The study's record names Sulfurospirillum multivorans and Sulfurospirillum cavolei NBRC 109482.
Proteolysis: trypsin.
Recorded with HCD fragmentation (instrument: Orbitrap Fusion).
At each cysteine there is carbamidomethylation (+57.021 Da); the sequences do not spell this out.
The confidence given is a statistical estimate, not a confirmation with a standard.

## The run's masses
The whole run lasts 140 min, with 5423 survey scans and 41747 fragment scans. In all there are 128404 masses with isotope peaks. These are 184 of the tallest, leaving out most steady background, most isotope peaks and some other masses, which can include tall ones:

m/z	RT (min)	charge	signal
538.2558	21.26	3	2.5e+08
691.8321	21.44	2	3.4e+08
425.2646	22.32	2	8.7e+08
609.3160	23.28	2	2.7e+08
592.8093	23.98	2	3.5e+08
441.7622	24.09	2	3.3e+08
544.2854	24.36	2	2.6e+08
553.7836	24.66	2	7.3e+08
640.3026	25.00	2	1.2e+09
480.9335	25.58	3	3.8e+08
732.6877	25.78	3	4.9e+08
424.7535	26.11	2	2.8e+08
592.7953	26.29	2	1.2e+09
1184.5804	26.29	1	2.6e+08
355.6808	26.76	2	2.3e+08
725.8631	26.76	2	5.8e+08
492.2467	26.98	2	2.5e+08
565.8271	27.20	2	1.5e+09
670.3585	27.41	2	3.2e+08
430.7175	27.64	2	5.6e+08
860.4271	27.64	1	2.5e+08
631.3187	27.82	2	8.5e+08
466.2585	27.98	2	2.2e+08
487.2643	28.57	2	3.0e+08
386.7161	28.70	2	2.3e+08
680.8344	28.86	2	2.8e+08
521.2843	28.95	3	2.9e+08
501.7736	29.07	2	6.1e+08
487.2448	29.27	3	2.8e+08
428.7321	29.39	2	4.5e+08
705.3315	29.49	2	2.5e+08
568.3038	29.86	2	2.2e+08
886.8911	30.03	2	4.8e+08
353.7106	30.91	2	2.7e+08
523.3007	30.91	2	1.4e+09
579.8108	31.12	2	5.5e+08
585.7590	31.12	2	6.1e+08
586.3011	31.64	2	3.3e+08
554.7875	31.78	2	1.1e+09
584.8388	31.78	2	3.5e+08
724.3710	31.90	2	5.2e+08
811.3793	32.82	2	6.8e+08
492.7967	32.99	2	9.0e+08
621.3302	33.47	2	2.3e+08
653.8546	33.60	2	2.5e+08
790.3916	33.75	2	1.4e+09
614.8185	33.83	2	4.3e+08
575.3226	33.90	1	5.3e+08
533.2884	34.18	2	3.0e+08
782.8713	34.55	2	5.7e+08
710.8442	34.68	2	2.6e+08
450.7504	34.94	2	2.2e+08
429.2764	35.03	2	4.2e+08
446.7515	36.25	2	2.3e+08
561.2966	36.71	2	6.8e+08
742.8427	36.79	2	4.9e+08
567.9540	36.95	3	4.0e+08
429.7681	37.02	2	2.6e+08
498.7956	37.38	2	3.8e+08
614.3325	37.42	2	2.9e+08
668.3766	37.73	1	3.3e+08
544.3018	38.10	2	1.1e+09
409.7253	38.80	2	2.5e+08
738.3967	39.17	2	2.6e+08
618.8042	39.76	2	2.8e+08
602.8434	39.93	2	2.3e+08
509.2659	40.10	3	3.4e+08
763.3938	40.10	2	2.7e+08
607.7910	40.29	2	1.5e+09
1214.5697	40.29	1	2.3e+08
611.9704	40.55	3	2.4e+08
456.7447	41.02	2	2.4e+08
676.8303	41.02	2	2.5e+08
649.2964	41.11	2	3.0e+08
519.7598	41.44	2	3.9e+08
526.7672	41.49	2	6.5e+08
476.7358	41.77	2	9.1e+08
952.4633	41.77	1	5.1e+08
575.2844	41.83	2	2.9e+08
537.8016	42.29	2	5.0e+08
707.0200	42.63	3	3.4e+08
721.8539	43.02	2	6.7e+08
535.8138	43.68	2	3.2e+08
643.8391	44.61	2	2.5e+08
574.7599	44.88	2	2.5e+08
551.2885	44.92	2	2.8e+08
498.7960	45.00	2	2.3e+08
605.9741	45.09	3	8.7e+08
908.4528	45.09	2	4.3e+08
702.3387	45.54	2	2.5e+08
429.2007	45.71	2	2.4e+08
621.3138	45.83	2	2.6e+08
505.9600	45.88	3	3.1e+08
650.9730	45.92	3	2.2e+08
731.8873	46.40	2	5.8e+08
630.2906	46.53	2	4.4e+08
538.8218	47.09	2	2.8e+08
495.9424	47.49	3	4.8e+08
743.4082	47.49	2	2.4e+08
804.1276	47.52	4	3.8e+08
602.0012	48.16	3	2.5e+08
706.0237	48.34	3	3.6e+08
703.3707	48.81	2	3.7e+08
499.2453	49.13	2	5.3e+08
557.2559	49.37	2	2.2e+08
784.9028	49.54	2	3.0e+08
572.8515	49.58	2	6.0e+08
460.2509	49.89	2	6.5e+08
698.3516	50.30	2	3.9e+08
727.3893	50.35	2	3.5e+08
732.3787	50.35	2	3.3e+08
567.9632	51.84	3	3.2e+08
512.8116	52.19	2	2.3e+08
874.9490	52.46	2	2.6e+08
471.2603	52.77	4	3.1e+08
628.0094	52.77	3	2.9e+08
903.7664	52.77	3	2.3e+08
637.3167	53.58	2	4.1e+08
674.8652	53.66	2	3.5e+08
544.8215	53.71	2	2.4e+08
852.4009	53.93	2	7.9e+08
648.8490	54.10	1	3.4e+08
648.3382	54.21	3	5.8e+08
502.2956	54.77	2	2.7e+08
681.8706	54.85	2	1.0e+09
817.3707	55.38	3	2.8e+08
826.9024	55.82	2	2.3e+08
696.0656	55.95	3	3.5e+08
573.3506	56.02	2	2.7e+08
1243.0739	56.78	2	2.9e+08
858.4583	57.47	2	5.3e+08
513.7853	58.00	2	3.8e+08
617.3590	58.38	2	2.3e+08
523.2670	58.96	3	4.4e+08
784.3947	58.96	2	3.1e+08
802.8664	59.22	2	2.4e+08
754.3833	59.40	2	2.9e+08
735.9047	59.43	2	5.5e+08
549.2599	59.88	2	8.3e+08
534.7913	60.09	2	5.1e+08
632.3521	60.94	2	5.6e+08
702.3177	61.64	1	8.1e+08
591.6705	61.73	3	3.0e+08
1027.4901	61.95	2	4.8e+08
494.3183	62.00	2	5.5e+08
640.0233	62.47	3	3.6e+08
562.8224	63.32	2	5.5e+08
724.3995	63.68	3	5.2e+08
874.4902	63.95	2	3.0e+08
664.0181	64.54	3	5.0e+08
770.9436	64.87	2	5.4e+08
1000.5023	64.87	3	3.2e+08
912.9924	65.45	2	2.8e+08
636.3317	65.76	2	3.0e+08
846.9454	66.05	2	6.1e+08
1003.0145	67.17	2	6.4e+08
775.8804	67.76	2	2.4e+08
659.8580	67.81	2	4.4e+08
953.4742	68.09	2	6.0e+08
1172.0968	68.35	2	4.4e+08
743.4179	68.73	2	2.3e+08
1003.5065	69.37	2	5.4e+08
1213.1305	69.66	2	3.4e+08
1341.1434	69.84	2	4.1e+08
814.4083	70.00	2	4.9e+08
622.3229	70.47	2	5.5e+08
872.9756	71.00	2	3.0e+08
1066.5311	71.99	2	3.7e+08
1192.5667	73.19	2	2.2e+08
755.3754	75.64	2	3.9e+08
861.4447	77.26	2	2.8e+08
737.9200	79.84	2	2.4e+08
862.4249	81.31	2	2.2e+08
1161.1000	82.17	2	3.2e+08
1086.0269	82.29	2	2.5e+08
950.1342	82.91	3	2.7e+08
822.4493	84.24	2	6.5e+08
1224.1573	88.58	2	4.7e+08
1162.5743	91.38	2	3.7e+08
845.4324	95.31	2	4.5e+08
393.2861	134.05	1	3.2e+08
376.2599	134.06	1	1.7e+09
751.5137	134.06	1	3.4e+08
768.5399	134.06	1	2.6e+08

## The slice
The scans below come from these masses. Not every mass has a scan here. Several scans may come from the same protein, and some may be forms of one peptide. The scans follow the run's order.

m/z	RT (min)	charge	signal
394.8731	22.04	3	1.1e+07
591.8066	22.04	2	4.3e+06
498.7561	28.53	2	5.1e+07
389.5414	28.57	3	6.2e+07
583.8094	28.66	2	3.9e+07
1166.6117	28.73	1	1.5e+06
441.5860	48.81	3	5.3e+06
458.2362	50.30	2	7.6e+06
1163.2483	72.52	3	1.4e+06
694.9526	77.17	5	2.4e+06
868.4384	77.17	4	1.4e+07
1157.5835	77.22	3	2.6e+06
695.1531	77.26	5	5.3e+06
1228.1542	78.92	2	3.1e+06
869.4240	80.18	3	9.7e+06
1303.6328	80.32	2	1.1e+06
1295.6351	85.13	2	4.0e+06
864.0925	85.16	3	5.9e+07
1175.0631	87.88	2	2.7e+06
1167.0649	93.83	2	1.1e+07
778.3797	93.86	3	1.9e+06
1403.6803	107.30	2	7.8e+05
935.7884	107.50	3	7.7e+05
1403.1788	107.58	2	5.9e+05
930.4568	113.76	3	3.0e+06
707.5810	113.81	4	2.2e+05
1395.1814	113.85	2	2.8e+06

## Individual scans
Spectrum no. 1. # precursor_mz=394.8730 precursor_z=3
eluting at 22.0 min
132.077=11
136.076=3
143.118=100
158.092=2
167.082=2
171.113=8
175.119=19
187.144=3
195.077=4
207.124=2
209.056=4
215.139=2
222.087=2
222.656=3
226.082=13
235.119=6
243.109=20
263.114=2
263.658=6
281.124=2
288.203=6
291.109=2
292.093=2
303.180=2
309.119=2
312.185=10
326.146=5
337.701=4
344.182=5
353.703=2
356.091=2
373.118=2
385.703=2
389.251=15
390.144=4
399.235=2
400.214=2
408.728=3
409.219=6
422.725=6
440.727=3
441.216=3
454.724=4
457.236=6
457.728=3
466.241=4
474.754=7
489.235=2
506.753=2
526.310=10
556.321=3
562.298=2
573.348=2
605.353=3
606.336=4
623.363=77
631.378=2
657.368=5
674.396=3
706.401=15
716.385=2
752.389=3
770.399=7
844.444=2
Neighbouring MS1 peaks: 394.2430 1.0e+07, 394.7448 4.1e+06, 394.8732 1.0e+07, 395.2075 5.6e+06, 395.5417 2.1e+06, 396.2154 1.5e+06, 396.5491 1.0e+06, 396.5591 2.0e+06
Leading candidate: GINQM[Oxidation]PHTLR (confidence 99%)
From: Glutamine synthetase (glnA, A0AA86E056)
Peak labels: {"a2": 143.12, "y1-NH3": 158.09, "b2": 171.11, "y1": 175.12, "internal TL-CO": 187.14, "internal PH-CO": 207.12, "internal TL": 215.14, "internal PH": 235.12, "internal NQ": 243.11, "y4^2": 263.66, "y2": 288.20, "y5-H2O^2": 303.18, "y5^2": 312.19, "y6-CH4SO^2": 353.70, "y6^2": 385.70, "y3": 389.25, "internal NQM[Oxidation]": 390.14, "y7-H2O^2": 440.73, "y7-NH3^2": 441.22, "y8-CH4SO^2": 474.75, "y8^2": 506.75, "y4": 526.31, "y5-H2O": 605.35, "y5-NH3": 606.34, "y5": 623.36, "y6-CH4SO": 706.40, "y6-H2O": 752.39, "y6": 770.40}

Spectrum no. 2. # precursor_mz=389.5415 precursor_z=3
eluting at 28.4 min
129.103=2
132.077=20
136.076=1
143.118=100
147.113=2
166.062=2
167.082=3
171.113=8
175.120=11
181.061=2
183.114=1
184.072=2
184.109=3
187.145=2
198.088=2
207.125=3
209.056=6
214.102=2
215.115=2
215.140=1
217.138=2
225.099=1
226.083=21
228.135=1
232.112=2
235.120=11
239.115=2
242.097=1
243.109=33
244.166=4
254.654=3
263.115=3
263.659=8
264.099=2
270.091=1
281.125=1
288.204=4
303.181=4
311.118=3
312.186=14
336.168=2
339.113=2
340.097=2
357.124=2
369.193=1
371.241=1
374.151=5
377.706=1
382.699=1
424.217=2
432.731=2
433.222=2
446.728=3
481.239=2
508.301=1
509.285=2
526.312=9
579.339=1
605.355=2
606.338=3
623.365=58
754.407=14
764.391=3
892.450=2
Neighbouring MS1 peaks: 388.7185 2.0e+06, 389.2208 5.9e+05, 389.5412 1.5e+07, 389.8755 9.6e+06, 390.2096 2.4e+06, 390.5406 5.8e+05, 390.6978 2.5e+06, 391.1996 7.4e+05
Compared with scan 1, the neutral mass is about 15.99 Da lighter. Recurring here: scan 1's b2, y1, y2, y4, y4^2, y5 and y5^2. Shifted by that mass, divided by the ion's charge: scan 1's y6 to 754.41, y6^2 to 377.71.
Leading candidate: GINQMPHTLR (confidence 99%)
From: Glutamine synthetase (glnA, A0AA86E056)
Peak labels: {"a2": 143.12, "b2": 171.11, "y1": 175.12, "internal TL-CO": 187.15, "internal PH-CO": 207.13, "internal NQ-CO": 215.12, "internal TL": 215.14, "internal IN": 228.14, "internal PH": 235.12, "internal HT": 239.12, "internal NQ": 243.11, "y4-H2O^2": 254.65, "y4^2": 263.66, "y2": 288.20, "y5-H2O^2": 303.18, "y5^2": 312.19, "internal PHT": 336.17, "y6-NH3^2": 369.19, "y3-H2O": 371.24, "internal NQM": 374.15, "y6^2": 377.71, "y7-H2O^2": 432.73, "y7-NH3^2": 433.22, "y4-H2O": 508.30, "y4-NH3": 509.29, "y4": 526.31, "y5-H2O": 605.36, "y5-NH3": 606.34, "y5": 623.37, "y6": 754.41}

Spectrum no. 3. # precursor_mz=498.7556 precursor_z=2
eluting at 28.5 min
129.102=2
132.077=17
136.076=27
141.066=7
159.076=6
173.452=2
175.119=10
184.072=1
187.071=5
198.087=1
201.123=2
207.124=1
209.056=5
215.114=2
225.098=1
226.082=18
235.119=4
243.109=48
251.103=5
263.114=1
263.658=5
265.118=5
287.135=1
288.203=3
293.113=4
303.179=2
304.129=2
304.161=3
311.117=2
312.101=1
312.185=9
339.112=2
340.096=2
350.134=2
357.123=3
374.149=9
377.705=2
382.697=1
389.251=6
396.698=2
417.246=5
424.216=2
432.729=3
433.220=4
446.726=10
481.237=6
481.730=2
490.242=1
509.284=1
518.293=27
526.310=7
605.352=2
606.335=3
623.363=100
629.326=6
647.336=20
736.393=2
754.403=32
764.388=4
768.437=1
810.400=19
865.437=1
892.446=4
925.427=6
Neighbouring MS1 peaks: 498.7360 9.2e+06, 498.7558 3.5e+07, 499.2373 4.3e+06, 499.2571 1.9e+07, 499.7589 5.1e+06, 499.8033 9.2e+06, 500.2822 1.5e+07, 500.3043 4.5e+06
Against scan 2, this peptide measures about 170.11 Da lighter. The two peak together, so the shorter may have broken off the longer in the ion source. Recurring here: scan 2's y1, y2, y4, y4^2, y5, y5^2, y6 and y6^2.
Leading candidate: NQMPHTLR (confidence 99%)
From: Glutamine synthetase (glnA, A0AA86E056)
Peak labels: {"y1": 175.12, "internal PH-CO": 207.12, "a2": 215.11, "b2-H2O": 225.10, "b2-NH3": 226.08, "internal PH": 235.12, "b2": 243.11, "y4^2": 263.66, "y2": 288.20, "y5-H2O^2": 303.18, "y5^2": 312.19, "b3-NH3": 357.12, "b3": 374.15, "y6^2": 377.71, "y3": 389.25, "y7-H2O^2": 432.73, "y7-NH3^2": 433.22, "parent-NH3^2": 490.24, "y4-NH3": 509.28, "y4": 526.31, "y5-H2O": 605.35, "y5-NH3": 606.34, "y5": 623.36, "y6-H2O": 736.39, "y6": 754.40, "y7-NH3": 865.44}

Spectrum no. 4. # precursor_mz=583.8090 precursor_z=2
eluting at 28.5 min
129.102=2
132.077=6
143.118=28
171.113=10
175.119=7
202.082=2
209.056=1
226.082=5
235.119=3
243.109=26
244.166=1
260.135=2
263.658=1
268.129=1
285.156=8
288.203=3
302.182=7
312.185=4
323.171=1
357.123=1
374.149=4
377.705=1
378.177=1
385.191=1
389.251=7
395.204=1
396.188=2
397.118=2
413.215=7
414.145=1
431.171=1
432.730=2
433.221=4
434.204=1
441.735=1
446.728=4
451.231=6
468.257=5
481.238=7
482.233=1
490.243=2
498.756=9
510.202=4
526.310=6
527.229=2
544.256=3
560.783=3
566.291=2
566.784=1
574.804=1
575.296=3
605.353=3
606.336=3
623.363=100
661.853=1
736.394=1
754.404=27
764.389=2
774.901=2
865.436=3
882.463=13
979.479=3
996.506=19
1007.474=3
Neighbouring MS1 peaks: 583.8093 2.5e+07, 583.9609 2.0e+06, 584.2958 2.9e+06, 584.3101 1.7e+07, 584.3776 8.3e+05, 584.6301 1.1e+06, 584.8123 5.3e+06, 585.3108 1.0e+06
Same neutral mass as scan 2, in a different charge state and at about the same time. Recurring here: scan 2's b2, y1, y2, y4, y5, y5^2, y6 and y6^2.
Leading candidate: GINQMPHTLR (confidence 99%)
From: Glutamine synthetase (glnA, A0AA86E056)
Peak labels: {"a2": 143.12, "b2": 171.11, "y1": 175.12, "internal PH": 235.12, "internal NQ": 243.11, "b3-NH3": 268.13, "b3": 285.16, "y2": 288.20, "y5^2": 312.19, "internal NQM": 374.15, "y6^2": 377.71, "y3": 389.25, "b4-H2O": 395.20, "b4-NH3": 396.19, "b4": 413.22, "y7-H2O^2": 432.73, "y7-NH3^2": 433.22, "y7^2": 441.74, "y8-NH3^2": 490.24, "y8^2": 498.76, "y4": 526.31, "b5-NH3": 527.23, "b5": 544.26, "parent-H2O^2": 574.80, "parent-NH3^2": 575.30, "y5-H2O": 605.35, "y5-NH3": 606.34, "y5": 623.36, "y6-H2O": 736.39, "y6": 754.40, "y7-NH3": 865.44, "y7": 882.46, "y8-NH3": 979.48, "y8": 996.51}

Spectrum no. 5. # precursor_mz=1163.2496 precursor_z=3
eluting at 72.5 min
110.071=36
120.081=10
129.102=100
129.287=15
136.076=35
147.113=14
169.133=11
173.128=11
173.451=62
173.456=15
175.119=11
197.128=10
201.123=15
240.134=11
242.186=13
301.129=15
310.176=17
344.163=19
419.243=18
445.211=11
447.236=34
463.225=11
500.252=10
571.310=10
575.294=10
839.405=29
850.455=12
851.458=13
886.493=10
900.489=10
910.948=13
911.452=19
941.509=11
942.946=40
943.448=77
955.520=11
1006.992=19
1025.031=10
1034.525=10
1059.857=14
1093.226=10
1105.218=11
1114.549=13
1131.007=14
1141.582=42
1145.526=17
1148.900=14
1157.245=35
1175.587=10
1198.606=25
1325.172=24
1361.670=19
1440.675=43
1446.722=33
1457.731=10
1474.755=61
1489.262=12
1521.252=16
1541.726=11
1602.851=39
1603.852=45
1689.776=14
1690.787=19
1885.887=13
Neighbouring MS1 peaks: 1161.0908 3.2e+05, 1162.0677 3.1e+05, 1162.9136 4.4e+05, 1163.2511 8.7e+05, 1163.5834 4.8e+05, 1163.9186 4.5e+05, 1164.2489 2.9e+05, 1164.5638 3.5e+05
Leading candidate: GSLEALIRDNEYLKPVM[Oxidation]TPEFLDTYQHYK selected as M+1 (confidence 98%)
From: Glutamine synthetase (glnA, A0AA86E056)
Peak labels: {"immonium H": 110.07, "immonium F": 120.08, "y1-H2O": 129.10, "immonium Y": 136.08, "y1": 147.11, "b3-H2O": 240.13, "y2": 310.18, "internal PVM[Oxidation]": 344.16, "internal PVM[Oxidation]T": 445.21, "y3": 447.24, "b6": 571.31, "y4": 575.29, "y6": 839.41, "b15^2": 850.46, "y15-CH4SO^2": 910.95, "y15-CH4SO^2 isotope": 911.45, "y15^2": 942.95, "y15^2 isotope": 943.45, "b9": 955.52, "y16^2": 1006.99, "parent-CH4SO^3": 1141.58, "parent-NH3^3": 1157.25, "b11": 1198.61, "b12": 1361.67, "y11": 1440.68, "b13-NH3": 1457.73, "b13": 1474.76, "y12": 1541.73, "b14": 1602.85, "b14 isotope": 1603.85}

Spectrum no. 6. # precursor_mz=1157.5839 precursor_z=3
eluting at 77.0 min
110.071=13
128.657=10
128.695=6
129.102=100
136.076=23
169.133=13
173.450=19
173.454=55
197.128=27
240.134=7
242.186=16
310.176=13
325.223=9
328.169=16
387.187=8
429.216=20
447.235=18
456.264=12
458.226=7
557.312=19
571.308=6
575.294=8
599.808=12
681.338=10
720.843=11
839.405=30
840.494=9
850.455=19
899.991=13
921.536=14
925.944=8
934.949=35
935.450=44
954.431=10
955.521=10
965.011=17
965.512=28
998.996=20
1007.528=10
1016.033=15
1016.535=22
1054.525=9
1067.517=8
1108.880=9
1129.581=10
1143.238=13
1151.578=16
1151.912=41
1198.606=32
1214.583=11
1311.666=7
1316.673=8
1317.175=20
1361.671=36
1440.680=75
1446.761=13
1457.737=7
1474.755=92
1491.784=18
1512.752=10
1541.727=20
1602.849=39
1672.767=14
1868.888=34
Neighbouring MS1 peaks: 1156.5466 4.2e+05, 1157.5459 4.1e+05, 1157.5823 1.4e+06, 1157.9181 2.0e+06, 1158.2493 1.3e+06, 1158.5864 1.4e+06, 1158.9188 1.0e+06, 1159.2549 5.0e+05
Leading candidate: GSLEALIRDNEYLKPVMTPEFLDTYQHYK (confidence 99%)
From: Glutamine synthetase (glnA, A0AA86E056)
Peak labels: {"immonium H": 110.07, "y1-H2O": 129.10, "immonium Y": 136.08, "internal PV-CO": 169.13, "internal PV": 197.13, "b3-H2O": 240.13, "internal LK": 242.19, "y2": 310.18, "internal KPV": 325.22, "internal PVM": 328.17, "b4": 387.19, "internal PVMT": 429.22, "y3": 447.24, "internal KPVM": 456.26, "b5": 458.23, "b6": 571.31, "y4": 575.29, "b11^2": 599.81, "b12^2": 681.34, "y11^2": 720.84, "y6": 839.41, "b8": 840.49, "b15^2": 850.46, "b16^2": 899.99, "y15-H2O^2": 925.94, "y15^2": 934.95, "y15^2 isotope": 935.45, "y7": 954.43, "b9": 955.52, "b17^2": 965.51, "y16^2": 999.00, "b18-NH3^2": 1007.53, "b18^2": 1016.03, "b18^2 isotope": 1016.54, "y8": 1067.52, "parent-H2O^3": 1151.58, "parent-NH3^3": 1151.91, "b11": 1198.61, "y9": 1214.58, "b23^2": 1316.67, "b23^2 isotope": 1317.18, "b12": 1361.67, "y11": 1440.68, "a13": 1446.76, "b13-NH3": 1457.74, "b13": 1474.76, "b26^2": 1512.75, "y12": 1541.73, "b14": 1602.85, "y13": 1672.77, "y15": 1868.89}

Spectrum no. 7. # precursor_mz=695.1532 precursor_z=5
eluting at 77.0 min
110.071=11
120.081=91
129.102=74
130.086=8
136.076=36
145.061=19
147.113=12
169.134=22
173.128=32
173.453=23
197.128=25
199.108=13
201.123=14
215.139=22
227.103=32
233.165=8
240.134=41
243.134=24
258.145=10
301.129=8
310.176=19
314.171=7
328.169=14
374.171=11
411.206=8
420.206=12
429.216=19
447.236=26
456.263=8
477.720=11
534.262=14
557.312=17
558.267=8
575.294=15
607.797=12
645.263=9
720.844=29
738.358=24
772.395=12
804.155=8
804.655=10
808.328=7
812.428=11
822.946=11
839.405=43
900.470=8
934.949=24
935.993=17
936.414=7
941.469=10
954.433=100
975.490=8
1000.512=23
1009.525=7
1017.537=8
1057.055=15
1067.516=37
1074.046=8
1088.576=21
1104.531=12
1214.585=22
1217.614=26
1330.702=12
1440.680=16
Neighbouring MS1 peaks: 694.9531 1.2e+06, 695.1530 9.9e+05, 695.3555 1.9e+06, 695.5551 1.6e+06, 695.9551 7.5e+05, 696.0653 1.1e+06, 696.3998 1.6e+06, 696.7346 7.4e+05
Leading candidate: GSLEALIRDNEYLKPVMTPEFLDTYQHYK selected as M+1 (confidence 95%)
From: Glutamine synthetase (glnA, A0AA86E056)
Peak labels: {"immonium H": 110.07, "immonium F": 120.08, "y1-H2O": 129.10, "y1-NH3": 130.09, "immonium Y": 136.08, "b2": 145.06, "y1": 147.11, "internal PV-CO": 169.13, "internal SL-CO": 173.13, "internal PV": 197.13, "internal TP": 199.11, "internal SL": 201.12, "internal LE-CO": 215.14, "internal PE": 227.10, "b3-H2O": 240.13, "internal LE": 243.13, "b3": 258.15, "internal HY": 301.13, "y2": 310.18, "internal LEA": 314.17, "internal PVM": 328.17, "internal PEF": 374.17, "y6^2": 420.21, "internal PVMT": 429.22, "y3": 447.24, "internal KPVM": 456.26, "y7^2": 477.72, "y8^2": 534.26, "y13^3": 558.27, "y4": 575.29, "y9^2": 607.80, "y11^2": 720.84, "y5": 738.36, "y6": 839.41, "y15^2": 934.95, "y7-H2O": 936.41, "y7": 954.43, "y8": 1067.52, "y9": 1214.59, "y11": 1440.68}

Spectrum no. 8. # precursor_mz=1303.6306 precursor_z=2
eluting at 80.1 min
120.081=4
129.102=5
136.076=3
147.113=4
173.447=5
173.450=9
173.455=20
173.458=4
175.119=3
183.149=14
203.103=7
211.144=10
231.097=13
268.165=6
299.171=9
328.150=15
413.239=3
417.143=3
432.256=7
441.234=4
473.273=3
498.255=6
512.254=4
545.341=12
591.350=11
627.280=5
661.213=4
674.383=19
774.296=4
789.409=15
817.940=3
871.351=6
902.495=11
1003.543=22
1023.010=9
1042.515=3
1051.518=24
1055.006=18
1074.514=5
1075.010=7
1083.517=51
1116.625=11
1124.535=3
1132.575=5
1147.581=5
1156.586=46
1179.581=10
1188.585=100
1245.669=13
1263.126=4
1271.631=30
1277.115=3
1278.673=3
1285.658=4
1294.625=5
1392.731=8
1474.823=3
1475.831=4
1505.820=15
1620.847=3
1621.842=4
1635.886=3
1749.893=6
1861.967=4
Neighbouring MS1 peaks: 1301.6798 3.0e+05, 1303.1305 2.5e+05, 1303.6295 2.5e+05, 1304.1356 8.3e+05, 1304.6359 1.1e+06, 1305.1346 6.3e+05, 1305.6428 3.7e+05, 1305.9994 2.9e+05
Leading candidate: TEPIGPM[Oxidation]DEDLFELTLDEIREK (confidence 99%)
From: Glutamine synthetase (glnA, A0AA86E056)
Peak labels: {"immonium F": 120.08, "y1-H2O": 129.10, "y1": 147.11, "internal PI-CO": 183.15, "a2": 203.10, "internal PI": 211.14, "b2": 231.10, "internal PIG": 268.17, "b3": 328.15, "a4": 413.24, "internal GPM[Oxidation]D": 417.14, "y3": 432.26, "b4": 441.23, "b5": 498.26, "internal PIGPM[Oxidation]": 512.25, "y4": 545.34, "internal PIGPM[Oxidation]D": 627.28, "y5": 674.38, "y6": 789.41, "y7": 902.50, "y8": 1003.54, "y17-CH4SO^2": 1023.01, "y18-CH4SO^2": 1051.52, "y17^2": 1055.01, "y18-H2O^2": 1074.51, "y18-NH3^2": 1075.01, "y18^2": 1083.52, "y9": 1116.63, "y20-CH4SO^2": 1156.59, "y20-H2O^2": 1179.58, "y20^2": 1188.59, "y10": 1245.67, "parent-CH4SO^2": 1271.63, "parent-H2O^2": 1294.63, "y11": 1392.73, "y12": 1505.82, "y13": 1620.85, "y13 isotope": 1621.84, "y14": 1749.89}

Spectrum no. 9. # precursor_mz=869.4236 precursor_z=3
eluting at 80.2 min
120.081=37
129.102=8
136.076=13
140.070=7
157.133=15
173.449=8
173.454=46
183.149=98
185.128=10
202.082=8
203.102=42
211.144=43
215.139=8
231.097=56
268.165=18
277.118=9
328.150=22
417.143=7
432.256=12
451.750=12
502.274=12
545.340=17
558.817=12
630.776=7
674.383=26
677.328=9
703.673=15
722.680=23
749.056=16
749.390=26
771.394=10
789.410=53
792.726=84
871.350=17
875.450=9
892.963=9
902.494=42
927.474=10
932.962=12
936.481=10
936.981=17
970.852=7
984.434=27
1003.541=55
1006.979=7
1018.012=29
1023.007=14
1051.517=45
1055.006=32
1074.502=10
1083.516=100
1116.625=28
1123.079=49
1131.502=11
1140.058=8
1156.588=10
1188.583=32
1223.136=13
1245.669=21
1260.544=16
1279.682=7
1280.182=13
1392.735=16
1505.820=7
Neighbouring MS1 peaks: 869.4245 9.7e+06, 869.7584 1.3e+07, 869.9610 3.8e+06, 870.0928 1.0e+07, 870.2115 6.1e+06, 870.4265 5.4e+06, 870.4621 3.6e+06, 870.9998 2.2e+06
Same neutral mass as scan 8, at another charge and at about the same time. Shared peaks include that scan's y8, y9, y10, y11, y12, y17^2, y18^2 and y20^2.
Leading candidate: TEPIGPM[Oxidation]DEDLFELTLDEIREK (confidence 99%)
From: Glutamine synthetase (glnA, A0AA86E056)
Peak labels: {"immonium F": 120.08, "y1-H2O": 129.10, "internal PI-CO": 183.15, "a2": 203.10, "internal PI": 211.14, "internal LT": 215.14, "b2": 231.10, "internal PIG": 268.17, "internal FE": 277.12, "b3": 328.15, "internal GPM[Oxidation]D": 417.14, "y3": 432.26, "y7^2": 451.75, "y8^2": 502.27, "y4": 545.34, "y9^2": 558.82, "y5": 674.38, "y6-H2O": 771.39, "y6": 789.41, "y20^3": 792.73, "y14^2": 875.45, "y7": 902.49, "y15^2": 932.96, "y8": 1003.54, "y17-CH4SO^2": 1023.01, "y18-CH4SO^2": 1051.52, "y17^2": 1055.01, "y18-H2O^2": 1074.50, "y18^2": 1083.52, "y9": 1116.63, "y19^2": 1140.06, "y20-CH4SO^2": 1156.59, "y20^2": 1188.58, "y10": 1245.67, "y11": 1392.74, "y12": 1505.82}

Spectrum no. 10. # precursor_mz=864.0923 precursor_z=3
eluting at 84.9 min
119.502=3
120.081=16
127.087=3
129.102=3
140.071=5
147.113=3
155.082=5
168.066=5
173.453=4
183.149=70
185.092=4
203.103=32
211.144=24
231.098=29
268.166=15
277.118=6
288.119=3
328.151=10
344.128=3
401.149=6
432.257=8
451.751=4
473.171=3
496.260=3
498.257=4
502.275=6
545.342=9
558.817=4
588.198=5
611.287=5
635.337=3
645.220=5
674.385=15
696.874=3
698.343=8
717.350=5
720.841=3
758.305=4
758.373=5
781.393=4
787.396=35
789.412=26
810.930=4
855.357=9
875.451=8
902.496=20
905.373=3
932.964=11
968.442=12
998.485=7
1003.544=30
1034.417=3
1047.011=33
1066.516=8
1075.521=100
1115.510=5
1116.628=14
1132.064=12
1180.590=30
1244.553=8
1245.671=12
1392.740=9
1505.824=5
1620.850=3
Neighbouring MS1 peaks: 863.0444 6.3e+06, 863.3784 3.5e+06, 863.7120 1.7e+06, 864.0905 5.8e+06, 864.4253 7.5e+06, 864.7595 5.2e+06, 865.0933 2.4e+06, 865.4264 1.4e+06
Against scan 8, the neutral mass is about 15.99 Da lighter. Recurring here: scan 8's y6, y7, y8, y9, y10, y11, y12 and y13. Moved by the same mass, divided by the ion's charge: scan 8's y17^2 to 1047.01, y18^2 to 1075.52, y20^2 to 1180.59.
Leading candidate: TEPIGPMDEDLFELTLDEIREK (confidence 99%)
From: Glutamine synthetase (glnA, A0AA86E056)
Peak labels: {"immonium F": 120.08, "internal GP-CO": 127.09, "y1-H2O": 129.10, "y1": 147.11, "internal GP": 155.08, "internal PI-CO": 183.15, "a2": 203.10, "internal PI": 211.14, "b2": 231.10, "internal PIG": 268.17, "internal FE": 277.12, "b3": 328.15, "internal PMD": 344.13, "internal GPMD": 401.15, "y3": 432.26, "y7^2": 451.75, "internal PMDE": 473.17, "internal PIGPM": 496.26, "b5": 498.26, "y8^2": 502.28, "y4": 545.34, "y9^2": 558.82, "internal PMDED": 588.20, "internal PIGPMD": 611.29, "y5": 674.39, "y11^2": 696.87, "y20^3": 787.40, "y6": 789.41, "y13^2": 810.93, "y14^2": 875.45, "y7": 902.50, "y15^2": 932.96, "y16^2": 998.49, "y8": 1003.54, "y17^2": 1047.01, "y18-H2O^2": 1066.52, "y18^2": 1075.52, "y9": 1116.63, "y19^2": 1132.06, "y20^2": 1180.59, "y10": 1245.67, "y11": 1392.74, "y12": 1505.82, "y13": 1620.85}

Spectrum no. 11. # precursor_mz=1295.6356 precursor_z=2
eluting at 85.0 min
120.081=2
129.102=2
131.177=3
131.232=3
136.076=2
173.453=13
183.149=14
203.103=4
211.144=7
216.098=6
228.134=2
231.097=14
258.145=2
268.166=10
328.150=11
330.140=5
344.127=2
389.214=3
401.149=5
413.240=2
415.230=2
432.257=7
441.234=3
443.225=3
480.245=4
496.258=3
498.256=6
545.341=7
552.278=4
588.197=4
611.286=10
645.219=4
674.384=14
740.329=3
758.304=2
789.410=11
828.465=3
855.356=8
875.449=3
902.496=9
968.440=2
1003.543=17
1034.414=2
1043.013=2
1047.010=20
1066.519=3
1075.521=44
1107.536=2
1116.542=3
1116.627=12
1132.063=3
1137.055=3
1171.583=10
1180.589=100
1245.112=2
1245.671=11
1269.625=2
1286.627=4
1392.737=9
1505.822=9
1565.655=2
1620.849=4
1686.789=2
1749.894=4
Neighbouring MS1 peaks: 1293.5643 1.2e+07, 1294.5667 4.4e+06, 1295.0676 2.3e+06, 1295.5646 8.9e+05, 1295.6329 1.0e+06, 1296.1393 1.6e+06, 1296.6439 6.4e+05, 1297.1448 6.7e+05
The same neutral mass as scan 10, at another charge and at about the same time. Recurring here: scan 10's y11, y12, y13, y14^2, y17^2, y18^2, y19^2 and y20^2.
Leading candidate: TEPIGPMDEDLFELTLDEIREK (confidence 99%)
From: Glutamine synthetase (glnA, A0AA86E056)
Peak labels: {"immonium F": 120.08, "y1-H2O": 129.10, "internal PI-CO": 183.15, "a2": 203.10, "internal PI": 211.14, "b2": 231.10, "y2-H2O": 258.15, "internal PIG": 268.17, "b3": 328.15, "internal PMD": 344.13, "internal GPMD": 401.15, "a4": 413.24, "y3-NH3": 415.23, "y3": 432.26, "b4": 441.23, "b5-H2O": 480.25, "internal PIGPM": 496.26, "b5": 498.26, "y4": 545.34, "internal PMDED": 588.20, "internal PIGPMD": 611.29, "y5": 674.38, "y6": 789.41, "y14^2": 875.45, "y7": 902.50, "y8": 1003.54, "y17^2": 1047.01, "y18-H2O^2": 1066.52, "y18^2": 1075.52, "y9": 1116.63, "y19^2": 1132.06, "y20-H2O^2": 1171.58, "y20^2": 1180.59, "y21^2": 1245.11, "y10": 1245.67, "parent-H2O^2": 1286.63, "y11": 1392.74, "y12": 1505.82, "y13": 1620.85, "y14": 1749.89}

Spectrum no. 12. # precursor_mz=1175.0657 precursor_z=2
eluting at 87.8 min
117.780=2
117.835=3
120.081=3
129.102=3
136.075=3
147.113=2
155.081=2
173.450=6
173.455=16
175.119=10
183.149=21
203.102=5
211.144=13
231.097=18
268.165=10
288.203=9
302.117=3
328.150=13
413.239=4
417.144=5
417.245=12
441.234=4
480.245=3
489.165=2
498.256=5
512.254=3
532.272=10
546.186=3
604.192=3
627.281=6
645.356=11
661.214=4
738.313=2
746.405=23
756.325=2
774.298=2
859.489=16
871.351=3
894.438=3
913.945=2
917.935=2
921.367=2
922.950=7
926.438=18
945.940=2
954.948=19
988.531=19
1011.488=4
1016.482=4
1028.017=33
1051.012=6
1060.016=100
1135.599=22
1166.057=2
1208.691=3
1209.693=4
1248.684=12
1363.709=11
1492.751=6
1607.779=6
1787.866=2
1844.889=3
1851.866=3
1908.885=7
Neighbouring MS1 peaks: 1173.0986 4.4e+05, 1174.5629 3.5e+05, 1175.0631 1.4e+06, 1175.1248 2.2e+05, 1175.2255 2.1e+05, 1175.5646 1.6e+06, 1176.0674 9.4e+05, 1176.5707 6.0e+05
Relative to scan 8, this peptide measures about 257.13 Da lighter. Recurring here: scan 8's b2, b3, b4 and b5. Moved by the same mass: that scan's y5 to 417.25 (y3 here), y6 to 532.27 (y4 here), y7 to 645.36 (y5 here), y8 to 746.41 (y6 here), y9 to 859.49 (y7 here).
Leading candidate: TEPIGPM[Oxidation]DEDLFELTLDEIR (confidence 99%)
From: Glutamine synthetase (glnA, A0AA86E056)
Peak labels: {"immonium F": 120.08, "internal GP": 155.08, "y1": 175.12, "internal PI-CO": 183.15, "a2": 203.10, "internal PI": 211.14, "b2": 231.10, "internal PIG": 268.17, "y2": 288.20, "internal GPM[Oxidation]": 302.12, "b3": 328.15, "a4": 413.24, "internal GPM[Oxidation]D": 417.14, "y3": 417.25, "b4": 441.23, "b5-H2O": 480.25, "internal PM[Oxidation]DE": 489.17, "b5": 498.26, "internal PIGPM[Oxidation]": 512.25, "y4": 532.27, "internal PM[Oxidation]DED": 604.19, "internal PIGPM[Oxidation]D": 627.28, "y5": 645.36, "y6": 746.41, "y7": 859.49, "y15-CH4SO^2": 894.44, "y16-CH4SO^2": 922.95, "y15^2": 926.44, "y16-H2O^2": 945.94, "y16^2": 954.95, "y8": 988.53, "y17^2": 1011.49, "y18-CH4SO^2": 1028.02, "y18-H2O^2": 1051.01, "y18^2": 1060.02, "y9": 1135.60, "parent-H2O^2": 1166.06, "y10": 1248.68, "y11": 1363.71, "y12": 1492.75, "y13": 1607.78, "y15-CH4SO": 1787.87, "y16-CH4SO": 1844.89, "y15": 1851.87, "y16": 1908.89}

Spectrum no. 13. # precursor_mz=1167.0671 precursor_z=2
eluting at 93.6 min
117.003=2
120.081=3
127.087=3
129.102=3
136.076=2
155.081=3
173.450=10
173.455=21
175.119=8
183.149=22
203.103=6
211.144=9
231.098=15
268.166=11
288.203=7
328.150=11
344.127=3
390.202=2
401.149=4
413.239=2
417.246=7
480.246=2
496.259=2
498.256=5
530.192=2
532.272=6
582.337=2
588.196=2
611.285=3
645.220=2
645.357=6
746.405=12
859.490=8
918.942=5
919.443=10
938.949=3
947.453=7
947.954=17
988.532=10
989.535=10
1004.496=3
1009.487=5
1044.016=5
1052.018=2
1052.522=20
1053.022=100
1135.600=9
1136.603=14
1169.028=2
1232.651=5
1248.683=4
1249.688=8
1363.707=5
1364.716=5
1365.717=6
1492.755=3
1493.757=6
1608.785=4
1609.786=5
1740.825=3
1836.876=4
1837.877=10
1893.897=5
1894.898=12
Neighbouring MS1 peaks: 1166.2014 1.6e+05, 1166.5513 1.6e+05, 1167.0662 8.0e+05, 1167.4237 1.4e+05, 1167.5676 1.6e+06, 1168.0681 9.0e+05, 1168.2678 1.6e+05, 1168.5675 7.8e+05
Compared with scan 12, the neutral mass is about 16.00 Da lighter. Shared peaks include that scan's y5, y6, y7, y8, y9, y10, y11 and y12. Moved by the same mass, divided by the ion's charge: that scan's y18^2 to 1052.02.
Leading candidate: TEPIGPMDEDLFELTLDEIR (confidence 99%)
From: Glutamine synthetase (glnA, A0AA86E056)
Peak labels: {"immonium F": 120.08, "y1": 175.12, "a2": 203.10, "b2": 231.10, "internal PIG": 268.17, "y2": 288.20, "b3": 328.15, "internal PMD": 344.13, "internal LFE": 390.20, "internal GPMD": 401.15, "y3": 417.25, "b5-H2O": 480.25, "internal PIGPM": 496.26, "b5": 498.26, "y4": 532.27, "internal PMDED": 588.20, "internal PIGPMD": 611.29, "y5": 645.36, "y6": 746.41, "y7": 859.49, "y8": 988.53, "y8 isotope": 989.54, "y18^2": 1052.02, "y9": 1135.60, "y10": 1248.68, "y11": 1363.71, "y11 isotope": 1364.72, "y11 2nd isotope": 1365.72, "y12": 1492.76}

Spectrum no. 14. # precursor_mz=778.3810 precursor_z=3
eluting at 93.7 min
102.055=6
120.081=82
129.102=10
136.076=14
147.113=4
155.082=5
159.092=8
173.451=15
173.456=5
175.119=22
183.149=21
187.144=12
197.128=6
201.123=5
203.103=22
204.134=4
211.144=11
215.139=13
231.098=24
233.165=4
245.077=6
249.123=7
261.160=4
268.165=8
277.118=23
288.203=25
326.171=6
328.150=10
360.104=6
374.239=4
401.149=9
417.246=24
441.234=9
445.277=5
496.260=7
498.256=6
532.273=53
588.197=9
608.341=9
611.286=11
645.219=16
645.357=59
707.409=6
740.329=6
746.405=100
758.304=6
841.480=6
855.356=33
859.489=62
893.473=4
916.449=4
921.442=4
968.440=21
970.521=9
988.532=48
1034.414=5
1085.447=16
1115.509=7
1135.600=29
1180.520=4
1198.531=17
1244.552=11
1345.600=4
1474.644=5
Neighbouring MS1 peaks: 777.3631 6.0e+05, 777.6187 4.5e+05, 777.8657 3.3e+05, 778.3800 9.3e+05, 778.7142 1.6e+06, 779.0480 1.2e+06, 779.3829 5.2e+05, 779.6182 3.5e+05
Same neutral mass as scan 13, in a different charge state and at about the same time. The peaks in common include that scan's y2, y3, y4, y5, y6, y7, y8 and y9.
Leading candidate: TEPIGPMDEDLFELTLDEIR (confidence 99%)
From: Glutamine synthetase (glnA, A0AA86E056)
Peak labels: {"immonium E": 102.06, "immonium F": 120.08, "internal GP": 155.08, "y1": 175.12, "internal PI-CO": 183.15, "internal LT-CO": 187.14, "internal LT-H2O": 197.13, "a2": 203.10, "internal PI": 211.14, "internal LT": 215.14, "b2": 231.10, "internal LF-CO": 233.17, "internal DE": 245.08, "internal FE-CO": 249.12, "internal LF": 261.16, "internal PIG": 268.17, "internal FE": 277.12, "y2": 288.20, "b3": 328.15, "internal DED": 360.10, "internal GPMD": 401.15, "y3": 417.25, "b4": 441.23, "internal PIGPM": 496.26, "b5": 498.26, "y4": 532.27, "internal PMDED": 588.20, "internal PIGPMD": 611.29, "y5": 645.36, "y6": 746.41, "y7-H2O": 841.48, "y7": 859.49, "y8-H2O": 970.52, "y8": 988.53, "b10": 1085.45, "y9": 1135.60, "b11-H2O": 1180.52, "b11": 1198.53, "b12": 1345.60, "b13": 1474.64}

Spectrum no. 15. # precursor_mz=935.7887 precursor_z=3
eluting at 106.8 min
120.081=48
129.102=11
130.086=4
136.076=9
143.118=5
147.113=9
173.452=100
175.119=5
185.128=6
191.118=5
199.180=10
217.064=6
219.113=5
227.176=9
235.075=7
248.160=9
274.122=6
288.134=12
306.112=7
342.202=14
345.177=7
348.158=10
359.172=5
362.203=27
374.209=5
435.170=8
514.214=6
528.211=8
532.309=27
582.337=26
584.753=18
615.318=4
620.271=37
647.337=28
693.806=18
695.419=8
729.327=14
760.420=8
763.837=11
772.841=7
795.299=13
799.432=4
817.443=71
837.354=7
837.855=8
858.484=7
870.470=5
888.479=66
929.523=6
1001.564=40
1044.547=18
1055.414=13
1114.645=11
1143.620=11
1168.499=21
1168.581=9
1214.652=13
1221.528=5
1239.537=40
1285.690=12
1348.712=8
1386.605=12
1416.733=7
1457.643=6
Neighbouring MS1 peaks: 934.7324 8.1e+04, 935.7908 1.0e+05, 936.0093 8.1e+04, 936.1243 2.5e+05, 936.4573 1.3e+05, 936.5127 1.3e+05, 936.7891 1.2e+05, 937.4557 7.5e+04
Leading candidate: FPDSTSCPYLAFASM[Oxidation]LLAGIDGINTK (confidence 95%)
From: Glutamine synthetase (glnA, A0AA86E056)
Peak labels: {"immonium F": 120.08, "y1-H2O": 129.10, "y1-NH3": 130.09, "immonium Y": 136.08, "y1": 147.11, "internal LA": 185.13, "internal AF-CO": 191.12, "internal LL-CO": 199.18, "internal SM[Oxidation]-H2O": 217.06, "internal AF": 219.11, "internal LL": 227.18, "internal SM[Oxidation]": 235.08, "y2": 248.16, "internal ASM[Oxidation]": 306.11, "y3-NH3": 345.18, "internal SM[Oxidation]L": 348.16, "y3": 362.20, "internal PYL": 374.21, "y5": 532.31, "y6": 647.34, "y7": 760.42, "b7": 795.30, "y8-H2O": 799.43, "y8": 817.44, "y9-H2O": 870.47, "y9": 888.48, "y10": 1001.56, "b9": 1055.41, "y11": 1114.65, "b10": 1168.50, "b11-H2O": 1221.53, "b11": 1239.54, "y13": 1348.71, "b12": 1386.61, "b13": 1457.64}

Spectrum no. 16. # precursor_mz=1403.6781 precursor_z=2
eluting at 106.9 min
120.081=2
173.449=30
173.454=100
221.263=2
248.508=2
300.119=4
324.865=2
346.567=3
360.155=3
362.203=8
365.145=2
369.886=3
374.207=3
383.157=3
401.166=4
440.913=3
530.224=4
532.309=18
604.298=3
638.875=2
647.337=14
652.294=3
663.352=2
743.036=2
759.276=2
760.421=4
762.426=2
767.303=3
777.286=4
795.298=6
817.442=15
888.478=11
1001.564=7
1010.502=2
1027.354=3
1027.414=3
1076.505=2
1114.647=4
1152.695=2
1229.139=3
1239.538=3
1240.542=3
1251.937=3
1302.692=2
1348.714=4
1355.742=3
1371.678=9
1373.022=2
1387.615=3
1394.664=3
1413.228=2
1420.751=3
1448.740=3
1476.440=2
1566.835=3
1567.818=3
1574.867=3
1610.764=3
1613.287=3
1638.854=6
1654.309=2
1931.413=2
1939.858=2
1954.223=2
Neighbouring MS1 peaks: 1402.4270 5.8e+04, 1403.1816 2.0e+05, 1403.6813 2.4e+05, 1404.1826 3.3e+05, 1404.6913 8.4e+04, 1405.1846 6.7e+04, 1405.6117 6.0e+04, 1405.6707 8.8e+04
Leading candidate: FPDSTSCPYLAFASM[Oxidation]LLAGIDGINTK selected as M+1 (confidence 90%)
From: Glutamine synthetase (glnA, A0AA86E056)
Peak labels: {"immonium F": 120.08, "internal PDS": 300.12, "b3": 360.16, "y3": 362.20, "internal PYL": 374.21, "internal PDST": 401.17, "b5-H2O": 530.22, "y5": 532.31, "y6": 647.34, "internal PYLAFA": 663.35, "y7": 760.42, "a7": 767.30, "b7-H2O": 777.29, "b7": 795.30, "y8": 817.44, "y9": 888.48, "y10": 1001.56, "y11": 1114.65, "b11": 1239.54, "b11 isotope": 1240.54, "y13": 1348.71, "parent-NH3^2": 1394.66}

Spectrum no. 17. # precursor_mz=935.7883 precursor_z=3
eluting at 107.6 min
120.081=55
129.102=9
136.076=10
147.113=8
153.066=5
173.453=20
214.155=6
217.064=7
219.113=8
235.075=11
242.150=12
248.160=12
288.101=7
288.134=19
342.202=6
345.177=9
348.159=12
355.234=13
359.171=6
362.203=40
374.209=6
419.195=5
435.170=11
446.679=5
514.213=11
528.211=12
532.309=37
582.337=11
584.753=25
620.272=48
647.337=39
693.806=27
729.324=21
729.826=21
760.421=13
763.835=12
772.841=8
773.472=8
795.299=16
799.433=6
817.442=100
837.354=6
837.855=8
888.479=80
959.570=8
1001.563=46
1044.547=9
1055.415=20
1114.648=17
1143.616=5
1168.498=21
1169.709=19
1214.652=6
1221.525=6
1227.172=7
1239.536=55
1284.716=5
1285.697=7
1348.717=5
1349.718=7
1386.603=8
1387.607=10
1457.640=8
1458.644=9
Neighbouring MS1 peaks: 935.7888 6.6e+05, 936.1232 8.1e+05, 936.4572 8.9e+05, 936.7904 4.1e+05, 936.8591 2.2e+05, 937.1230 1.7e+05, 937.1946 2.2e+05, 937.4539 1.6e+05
The same precursor as scan 15. Shared peaks include that scan's y5, y6, y7, y8, y9, y10, y11 and y13.
Leading candidate: FPDSTSCPYLAFASM[Oxidation]LLAGIDGINTK (confidence 95%)
From: Glutamine synthetase (glnA, A0AA86E056)
Peak labels: {"immonium F": 120.08, "y1-H2O": 129.10, "immonium Y": 136.08, "y1": 147.11, "internal SM[Oxidation]-H2O": 217.06, "internal AF": 219.11, "internal SM[Oxidation]": 235.08, "internal LAG": 242.15, "y2": 248.16, "y3-NH3": 345.18, "internal SM[Oxidation]L": 348.16, "internal LLAG": 355.23, "y3": 362.20, "internal PYL": 374.21, "internal ASM[Oxidation]L": 419.20, "y5": 532.31, "y6": 647.34, "y7": 760.42, "b7": 795.30, "y8-H2O": 799.43, "y8": 817.44, "y9": 888.48, "y10": 1001.56, "b9": 1055.42, "y11": 1114.65, "b10": 1168.50, "b11-H2O": 1221.53, "b11": 1239.54, "y13-CH4SO": 1284.72, "y13": 1348.72, "y13 isotope": 1349.72, "b12": 1386.60, "b12 isotope": 1387.61, "b13": 1457.64, "b13 isotope": 1458.64}

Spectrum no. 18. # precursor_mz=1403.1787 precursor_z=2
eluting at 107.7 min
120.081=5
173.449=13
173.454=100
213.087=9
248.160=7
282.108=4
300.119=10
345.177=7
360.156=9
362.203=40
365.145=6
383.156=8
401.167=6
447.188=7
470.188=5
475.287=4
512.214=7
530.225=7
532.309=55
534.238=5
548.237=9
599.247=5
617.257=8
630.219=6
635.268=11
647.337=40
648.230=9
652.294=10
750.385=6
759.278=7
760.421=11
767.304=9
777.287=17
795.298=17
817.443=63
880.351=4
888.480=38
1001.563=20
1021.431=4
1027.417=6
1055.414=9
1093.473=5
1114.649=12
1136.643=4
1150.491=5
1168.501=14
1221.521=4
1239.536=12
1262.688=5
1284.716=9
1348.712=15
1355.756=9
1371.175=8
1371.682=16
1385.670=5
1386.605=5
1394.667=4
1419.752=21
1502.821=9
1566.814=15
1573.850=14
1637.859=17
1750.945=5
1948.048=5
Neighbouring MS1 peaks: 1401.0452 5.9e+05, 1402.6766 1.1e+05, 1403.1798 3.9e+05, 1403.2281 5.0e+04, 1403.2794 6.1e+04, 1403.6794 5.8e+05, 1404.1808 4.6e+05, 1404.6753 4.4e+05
Same neutral mass as scan 17, at another charge and at about the same time. Shared peaks include scan 17's y5, y6, y7, y8, y9, y10, y11 and y13.
Leading candidate: FPDSTSCPYLAFASM[Oxidation]LLAGIDGINTK (confidence 99%)
From: Glutamine synthetase (glnA, A0AA86E056)
Peak labels: {"immonium F": 120.08, "internal PD": 213.09, "y2": 248.16, "internal PDS-H2O": 282.11, "internal PDS": 300.12, "y3-NH3": 345.18, "b3": 360.16, "y3": 362.20, "internal PDST": 401.17, "b4": 447.19, "y4": 475.29, "b5-H2O": 530.23, "y5": 532.31, "internal CPYL": 534.24, "b5": 548.24, "b6-H2O": 617.26, "b6": 635.27, "y6": 647.34, "internal PDSTSC": 648.23, "y7": 760.42, "a7": 767.30, "b7-H2O": 777.29, "b7": 795.30, "y8": 817.44, "y9": 888.48, "y10": 1001.56, "a9": 1027.42, "b9": 1055.41, "y11": 1114.65, "b10-H2O": 1150.49, "b10": 1168.50, "b11-H2O": 1221.52, "b11": 1239.54, "y13-CH4SO": 1284.72, "y13": 1348.71, "y14-CH4SO": 1355.76, "parent-CH4SO^2": 1371.18, "parent-CH4SO^2 isotope": 1371.68, "b12": 1386.61, "parent-NH3^2": 1394.67, "y14": 1419.75, "y15-CH4SO": 1502.82, "y15": 1566.81, "y16-CH4SO": 1573.85, "y16": 1637.86, "y17": 1750.95}

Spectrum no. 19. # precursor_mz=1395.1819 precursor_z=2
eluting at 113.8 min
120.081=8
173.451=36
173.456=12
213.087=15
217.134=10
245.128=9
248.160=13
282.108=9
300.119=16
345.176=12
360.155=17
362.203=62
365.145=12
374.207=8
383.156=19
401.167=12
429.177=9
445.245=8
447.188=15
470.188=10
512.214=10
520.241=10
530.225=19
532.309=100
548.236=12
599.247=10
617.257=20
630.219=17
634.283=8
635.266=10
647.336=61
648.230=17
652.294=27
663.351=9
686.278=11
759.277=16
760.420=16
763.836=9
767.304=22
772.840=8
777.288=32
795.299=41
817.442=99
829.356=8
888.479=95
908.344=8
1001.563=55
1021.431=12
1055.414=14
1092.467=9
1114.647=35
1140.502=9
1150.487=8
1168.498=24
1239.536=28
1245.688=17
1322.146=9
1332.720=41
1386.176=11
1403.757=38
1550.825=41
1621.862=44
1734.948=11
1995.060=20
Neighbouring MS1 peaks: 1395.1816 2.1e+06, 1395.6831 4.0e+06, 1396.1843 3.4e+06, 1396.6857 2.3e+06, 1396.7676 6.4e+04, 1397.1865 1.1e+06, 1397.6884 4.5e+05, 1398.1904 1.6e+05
Against scan 18, the neutral mass is about 15.99 Da lighter. Shared peaks include scan 18's y3, y5, y6, y7, y8, y9, y10 and y11. Shifted by that mass: scan 18's y13 to 1332.72, y14 to 1403.76, y15 to 1550.83, y16 to 1621.86, y17 to 1734.95.
Leading candidate: FPDSTSCPYLAFASMLLAGIDGINTK (confidence 99%)
From: Glutamine synthetase (glnA, A0AA86E056)
Peak labels: {"immonium F": 120.08, "internal PD": 213.09, "a2": 217.13, "b2": 245.13, "y2": 248.16, "internal PDS-H2O": 282.11, "internal PDS": 300.12, "y3-NH3": 345.18, "b3": 360.16, "y3": 362.20, "internal PYL": 374.21, "internal PDST": 401.17, "b4-H2O": 429.18, "internal PYLA": 445.25, "b4": 447.19, "a5": 520.24, "b5-H2O": 530.23, "y5": 532.31, "b5": 548.24, "b6-H2O": 617.26, "b6": 635.27, "y6": 647.34, "internal PDSTSC": 648.23, "internal PYLAFA": 663.35, "y7": 760.42, "a7": 767.30, "b7-H2O": 777.29, "b7": 795.30, "y8": 817.44, "y9": 888.48, "y10": 1001.56, "b9": 1055.41, "y11": 1114.65, "a10": 1140.50, "b10-H2O": 1150.49, "b10": 1168.50, "b11": 1239.54, "y12": 1245.69, "y13": 1332.72, "parent-H2O^2": 1386.18, "y14": 1403.76, "y15": 1550.83, "y16": 1621.86, "y17": 1734.95, "y19": 1995.06}

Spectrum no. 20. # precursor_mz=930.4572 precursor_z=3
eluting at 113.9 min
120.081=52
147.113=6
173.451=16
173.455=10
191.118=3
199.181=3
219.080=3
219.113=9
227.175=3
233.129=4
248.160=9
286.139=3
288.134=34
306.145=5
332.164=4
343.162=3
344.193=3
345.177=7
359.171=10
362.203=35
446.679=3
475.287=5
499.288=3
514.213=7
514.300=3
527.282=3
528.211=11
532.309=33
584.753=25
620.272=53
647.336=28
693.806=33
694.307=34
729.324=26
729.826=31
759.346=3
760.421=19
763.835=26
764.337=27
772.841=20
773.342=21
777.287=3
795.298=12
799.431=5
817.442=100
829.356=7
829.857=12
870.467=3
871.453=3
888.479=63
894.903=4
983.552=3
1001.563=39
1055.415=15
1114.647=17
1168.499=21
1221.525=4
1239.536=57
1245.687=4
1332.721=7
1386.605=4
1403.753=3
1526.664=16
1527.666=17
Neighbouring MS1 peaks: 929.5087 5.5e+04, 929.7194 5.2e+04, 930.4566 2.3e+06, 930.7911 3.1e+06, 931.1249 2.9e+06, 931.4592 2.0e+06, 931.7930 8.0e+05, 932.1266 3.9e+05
The same neutral mass as scan 19, in a different charge state and at about the same time. Recurring here: scan 19's y7, y8, y9, y10, y11, y12, y13 and y14.
Leading candidate: FPDSTSCPYLAFASMLLAGIDGINTK (confidence 95%)
From: Glutamine synthetase (glnA, A0AA86E056)
Peak labels: {"immonium F": 120.08, "y1": 147.11, "internal AF-CO": 191.12, "internal LL-CO": 199.18, "internal SM": 219.08, "internal AF": 219.11, "internal LL": 227.18, "y2": 248.16, "internal GID": 286.14, "internal FAS-H2O": 288.13, "internal FAS": 306.15, "a3": 332.16, "internal GIDG": 343.16, "y3-H2O": 344.19, "y3-NH3": 345.18, "y3": 362.20, "y4": 475.29, "y5-H2O": 514.30, "y5": 532.31, "y6": 647.34, "y7": 760.42, "b7-H2O": 777.29, "b7": 795.30, "y8-H2O": 799.43, "y8": 817.44, "y9-H2O": 870.47, "y9-NH3": 871.45, "y9": 888.48, "y10-H2O": 983.55, "y10": 1001.56, "b9": 1055.42, "y11": 1114.65, "b10": 1168.50, "b11-H2O": 1221.53, "b11": 1239.54, "y12": 1245.69, "y13": 1332.72, "b12": 1386.61, "y14": 1403.75, "b14-H2O": 1526.66, "b14-H2O isotope": 1527.67}

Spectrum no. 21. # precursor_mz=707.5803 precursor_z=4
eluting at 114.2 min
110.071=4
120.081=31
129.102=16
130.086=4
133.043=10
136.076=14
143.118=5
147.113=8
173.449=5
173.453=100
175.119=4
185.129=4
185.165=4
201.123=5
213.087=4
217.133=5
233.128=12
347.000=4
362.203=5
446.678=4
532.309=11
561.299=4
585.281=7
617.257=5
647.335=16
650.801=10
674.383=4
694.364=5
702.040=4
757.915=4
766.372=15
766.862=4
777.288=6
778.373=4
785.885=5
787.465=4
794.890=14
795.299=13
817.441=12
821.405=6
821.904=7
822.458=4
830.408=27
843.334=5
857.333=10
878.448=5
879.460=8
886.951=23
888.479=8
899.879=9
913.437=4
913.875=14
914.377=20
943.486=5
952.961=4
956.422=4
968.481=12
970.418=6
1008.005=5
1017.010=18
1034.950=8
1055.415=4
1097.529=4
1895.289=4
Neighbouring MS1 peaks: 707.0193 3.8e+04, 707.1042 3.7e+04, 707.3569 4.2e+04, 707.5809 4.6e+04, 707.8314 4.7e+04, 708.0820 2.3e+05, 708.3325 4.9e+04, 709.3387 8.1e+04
Leading candidate: unknown

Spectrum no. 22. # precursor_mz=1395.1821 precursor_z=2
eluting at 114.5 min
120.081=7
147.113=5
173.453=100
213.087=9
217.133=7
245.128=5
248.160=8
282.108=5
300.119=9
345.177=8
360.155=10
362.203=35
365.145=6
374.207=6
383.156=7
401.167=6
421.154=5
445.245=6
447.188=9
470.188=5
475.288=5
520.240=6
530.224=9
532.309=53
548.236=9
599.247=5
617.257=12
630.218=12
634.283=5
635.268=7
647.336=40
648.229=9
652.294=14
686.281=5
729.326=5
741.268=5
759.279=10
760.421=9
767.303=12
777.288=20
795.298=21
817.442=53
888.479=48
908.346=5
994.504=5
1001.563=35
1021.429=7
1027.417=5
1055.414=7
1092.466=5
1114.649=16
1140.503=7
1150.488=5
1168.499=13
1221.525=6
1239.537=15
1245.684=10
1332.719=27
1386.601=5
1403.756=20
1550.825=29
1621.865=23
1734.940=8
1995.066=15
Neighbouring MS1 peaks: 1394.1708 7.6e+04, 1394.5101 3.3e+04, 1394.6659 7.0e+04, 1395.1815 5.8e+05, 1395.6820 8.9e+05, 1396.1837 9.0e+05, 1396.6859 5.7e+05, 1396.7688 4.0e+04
Same neutral mass as scan 20, at another charge. Shared peaks include scan 20's y7, y8, y9, y10, y11, y12, y13 and y14.
Leading candidate: FPDSTSCPYLAFASMLLAGIDGINTK (confidence 99%)
From: Glutamine synthetase (glnA, A0AA86E056)
Peak labels: {"immonium F": 120.08, "y1": 147.11, "internal PD": 213.09, "a2": 217.13, "b2": 245.13, "y2": 248.16, "internal PDS-H2O": 282.11, "internal PDS": 300.12, "y3-NH3": 345.18, "b3": 360.16, "y3": 362.20, "internal PYL": 374.21, "internal PDST": 401.17, "internal CPY": 421.15, "internal PYLA": 445.25, "b4": 447.19, "y4": 475.29, "a5": 520.24, "b5-H2O": 530.22, "y5": 532.31, "b5": 548.24, "b6-H2O": 617.26, "b6": 635.27, "y6": 647.34, "internal PDSTSC": 648.23, "y7": 760.42, "a7": 767.30, "b7-H2O": 777.29, "b7": 795.30, "y8": 817.44, "y9": 888.48, "y10": 1001.56, "a9": 1027.42, "b9": 1055.41, "y11": 1114.65, "a10": 1140.50, "b10-H2O": 1150.49, "b10": 1168.50, "b11-H2O": 1221.53, "b11": 1239.54, "y12": 1245.68, "y13": 1332.72, "b12": 1386.60, "y14": 1403.76, "y15": 1550.83, "y16": 1621.87, "y17": 1734.94, "y19": 1995.07}

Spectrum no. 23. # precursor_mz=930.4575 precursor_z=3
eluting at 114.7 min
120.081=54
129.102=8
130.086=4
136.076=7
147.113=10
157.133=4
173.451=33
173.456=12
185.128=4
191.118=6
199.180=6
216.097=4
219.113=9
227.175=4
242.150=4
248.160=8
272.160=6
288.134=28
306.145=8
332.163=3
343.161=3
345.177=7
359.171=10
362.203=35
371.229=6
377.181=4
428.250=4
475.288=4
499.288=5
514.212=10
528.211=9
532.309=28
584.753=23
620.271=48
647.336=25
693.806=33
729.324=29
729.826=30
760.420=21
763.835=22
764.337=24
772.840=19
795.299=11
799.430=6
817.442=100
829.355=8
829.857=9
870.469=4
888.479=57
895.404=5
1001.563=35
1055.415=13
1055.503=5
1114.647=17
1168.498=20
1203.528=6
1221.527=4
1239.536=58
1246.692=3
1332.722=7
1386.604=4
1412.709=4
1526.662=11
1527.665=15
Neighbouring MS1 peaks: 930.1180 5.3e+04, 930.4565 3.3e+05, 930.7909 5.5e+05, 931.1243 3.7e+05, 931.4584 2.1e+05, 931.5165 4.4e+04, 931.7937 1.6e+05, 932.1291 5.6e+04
The same precursor as scan 20. Recurring here: that scan's y5, y6, y7, y8, y9, y10, y11 and y13.
Leading candidate: FPDSTSCPYLAFASMLLAGIDGINTK (confidence 95%)
From: Glutamine synthetase (glnA, A0AA86E056)
Peak labels: {"immonium F": 120.08, "y1-H2O": 129.10, "y1-NH3": 130.09, "immonium Y": 136.08, "y1": 147.11, "internal LA-CO": 157.13, "internal LA": 185.13, "internal AF-CO": 191.12, "internal LL-CO": 199.18, "internal NT": 216.10, "internal AF": 219.11, "internal LL": 227.18, "internal LAG": 242.15, "y2": 248.16, "internal FAS-H2O": 288.13, "internal FAS": 306.15, "a3": 332.16, "internal GIDG": 343.16, "y3-NH3": 345.18, "y3": 362.20, "internal AFAS": 377.18, "y4": 475.29, "y5": 532.31, "y6": 647.34, "y7": 760.42, "b7": 795.30, "y8-H2O": 799.43, "y8": 817.44, "y9-H2O": 870.47, "y9": 888.48, "y10": 1001.56, "b9": 1055.42, "y11": 1114.65, "b10": 1168.50, "b11-H2O": 1221.53, "b11": 1239.54, "y13": 1332.72, "b12": 1386.60, "b14-H2O": 1526.66, "b14-H2O isotope": 1527.67}

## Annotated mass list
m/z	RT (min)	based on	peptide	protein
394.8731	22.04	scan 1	GINQM[Oxidation]PHTLR	glnA
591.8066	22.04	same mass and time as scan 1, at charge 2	GINQM[Oxidation]PHTLR	glnA
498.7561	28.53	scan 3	NQMPHTLR	glnA
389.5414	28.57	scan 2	GINQMPHTLR	glnA
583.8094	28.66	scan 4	GINQMPHTLR	glnA
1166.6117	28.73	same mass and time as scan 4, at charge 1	GINQMPHTLR	glnA
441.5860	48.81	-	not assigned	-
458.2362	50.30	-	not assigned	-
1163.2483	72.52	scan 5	GSLEALIRDNEYLKPVM[Oxidation]TPEFLDTYQHYK selected as M+1	glnA
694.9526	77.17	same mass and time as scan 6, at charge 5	GSLEALIRDNEYLKPVMTPEFLDTYQHYK	glnA
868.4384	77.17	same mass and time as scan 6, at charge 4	GSLEALIRDNEYLKPVMTPEFLDTYQHYK	glnA
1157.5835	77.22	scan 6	GSLEALIRDNEYLKPVMTPEFLDTYQHYK	glnA
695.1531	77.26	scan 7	GSLEALIRDNEYLKPVMTPEFLDTYQHYK selected as M+1	glnA
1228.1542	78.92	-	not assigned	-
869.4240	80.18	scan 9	TEPIGPM[Oxidation]DEDLFELTLDEIREK	glnA
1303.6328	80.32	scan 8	TEPIGPM[Oxidation]DEDLFELTLDEIREK	glnA
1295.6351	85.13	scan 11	TEPIGPMDEDLFELTLDEIREK	glnA
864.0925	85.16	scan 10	TEPIGPMDEDLFELTLDEIREK	glnA
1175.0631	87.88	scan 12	TEPIGPM[Oxidation]DEDLFELTLDEIR	glnA
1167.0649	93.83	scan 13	TEPIGPMDEDLFELTLDEIR	glnA
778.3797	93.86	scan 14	TEPIGPMDEDLFELTLDEIR	glnA
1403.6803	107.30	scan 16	FPDSTSCPYLAFASM[Oxidation]LLAGIDGINTK selected as M+1	glnA
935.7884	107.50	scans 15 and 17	FPDSTSCPYLAFASM[Oxidation]LLAGIDGINTK	glnA
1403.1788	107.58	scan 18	FPDSTSCPYLAFASM[Oxidation]LLAGIDGINTK	glnA
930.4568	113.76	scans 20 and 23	FPDSTSCPYLAFASMLLAGIDGINTK	glnA
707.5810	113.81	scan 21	not assigned	-
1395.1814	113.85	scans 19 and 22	FPDSTSCPYLAFASMLLAGIDGINTK	glnA

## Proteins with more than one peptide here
- Scans 1, 2, 3, 4, 5, 6, 7, 8, 9, 10, 11, 12, 13, 14, 15, 16, 17, 18, 19, 20, 22 and 23: 6 peptides of Glutamine synthetase (glnA, A0AA86E056). These scans cover residues 367-453 of its 476 residues.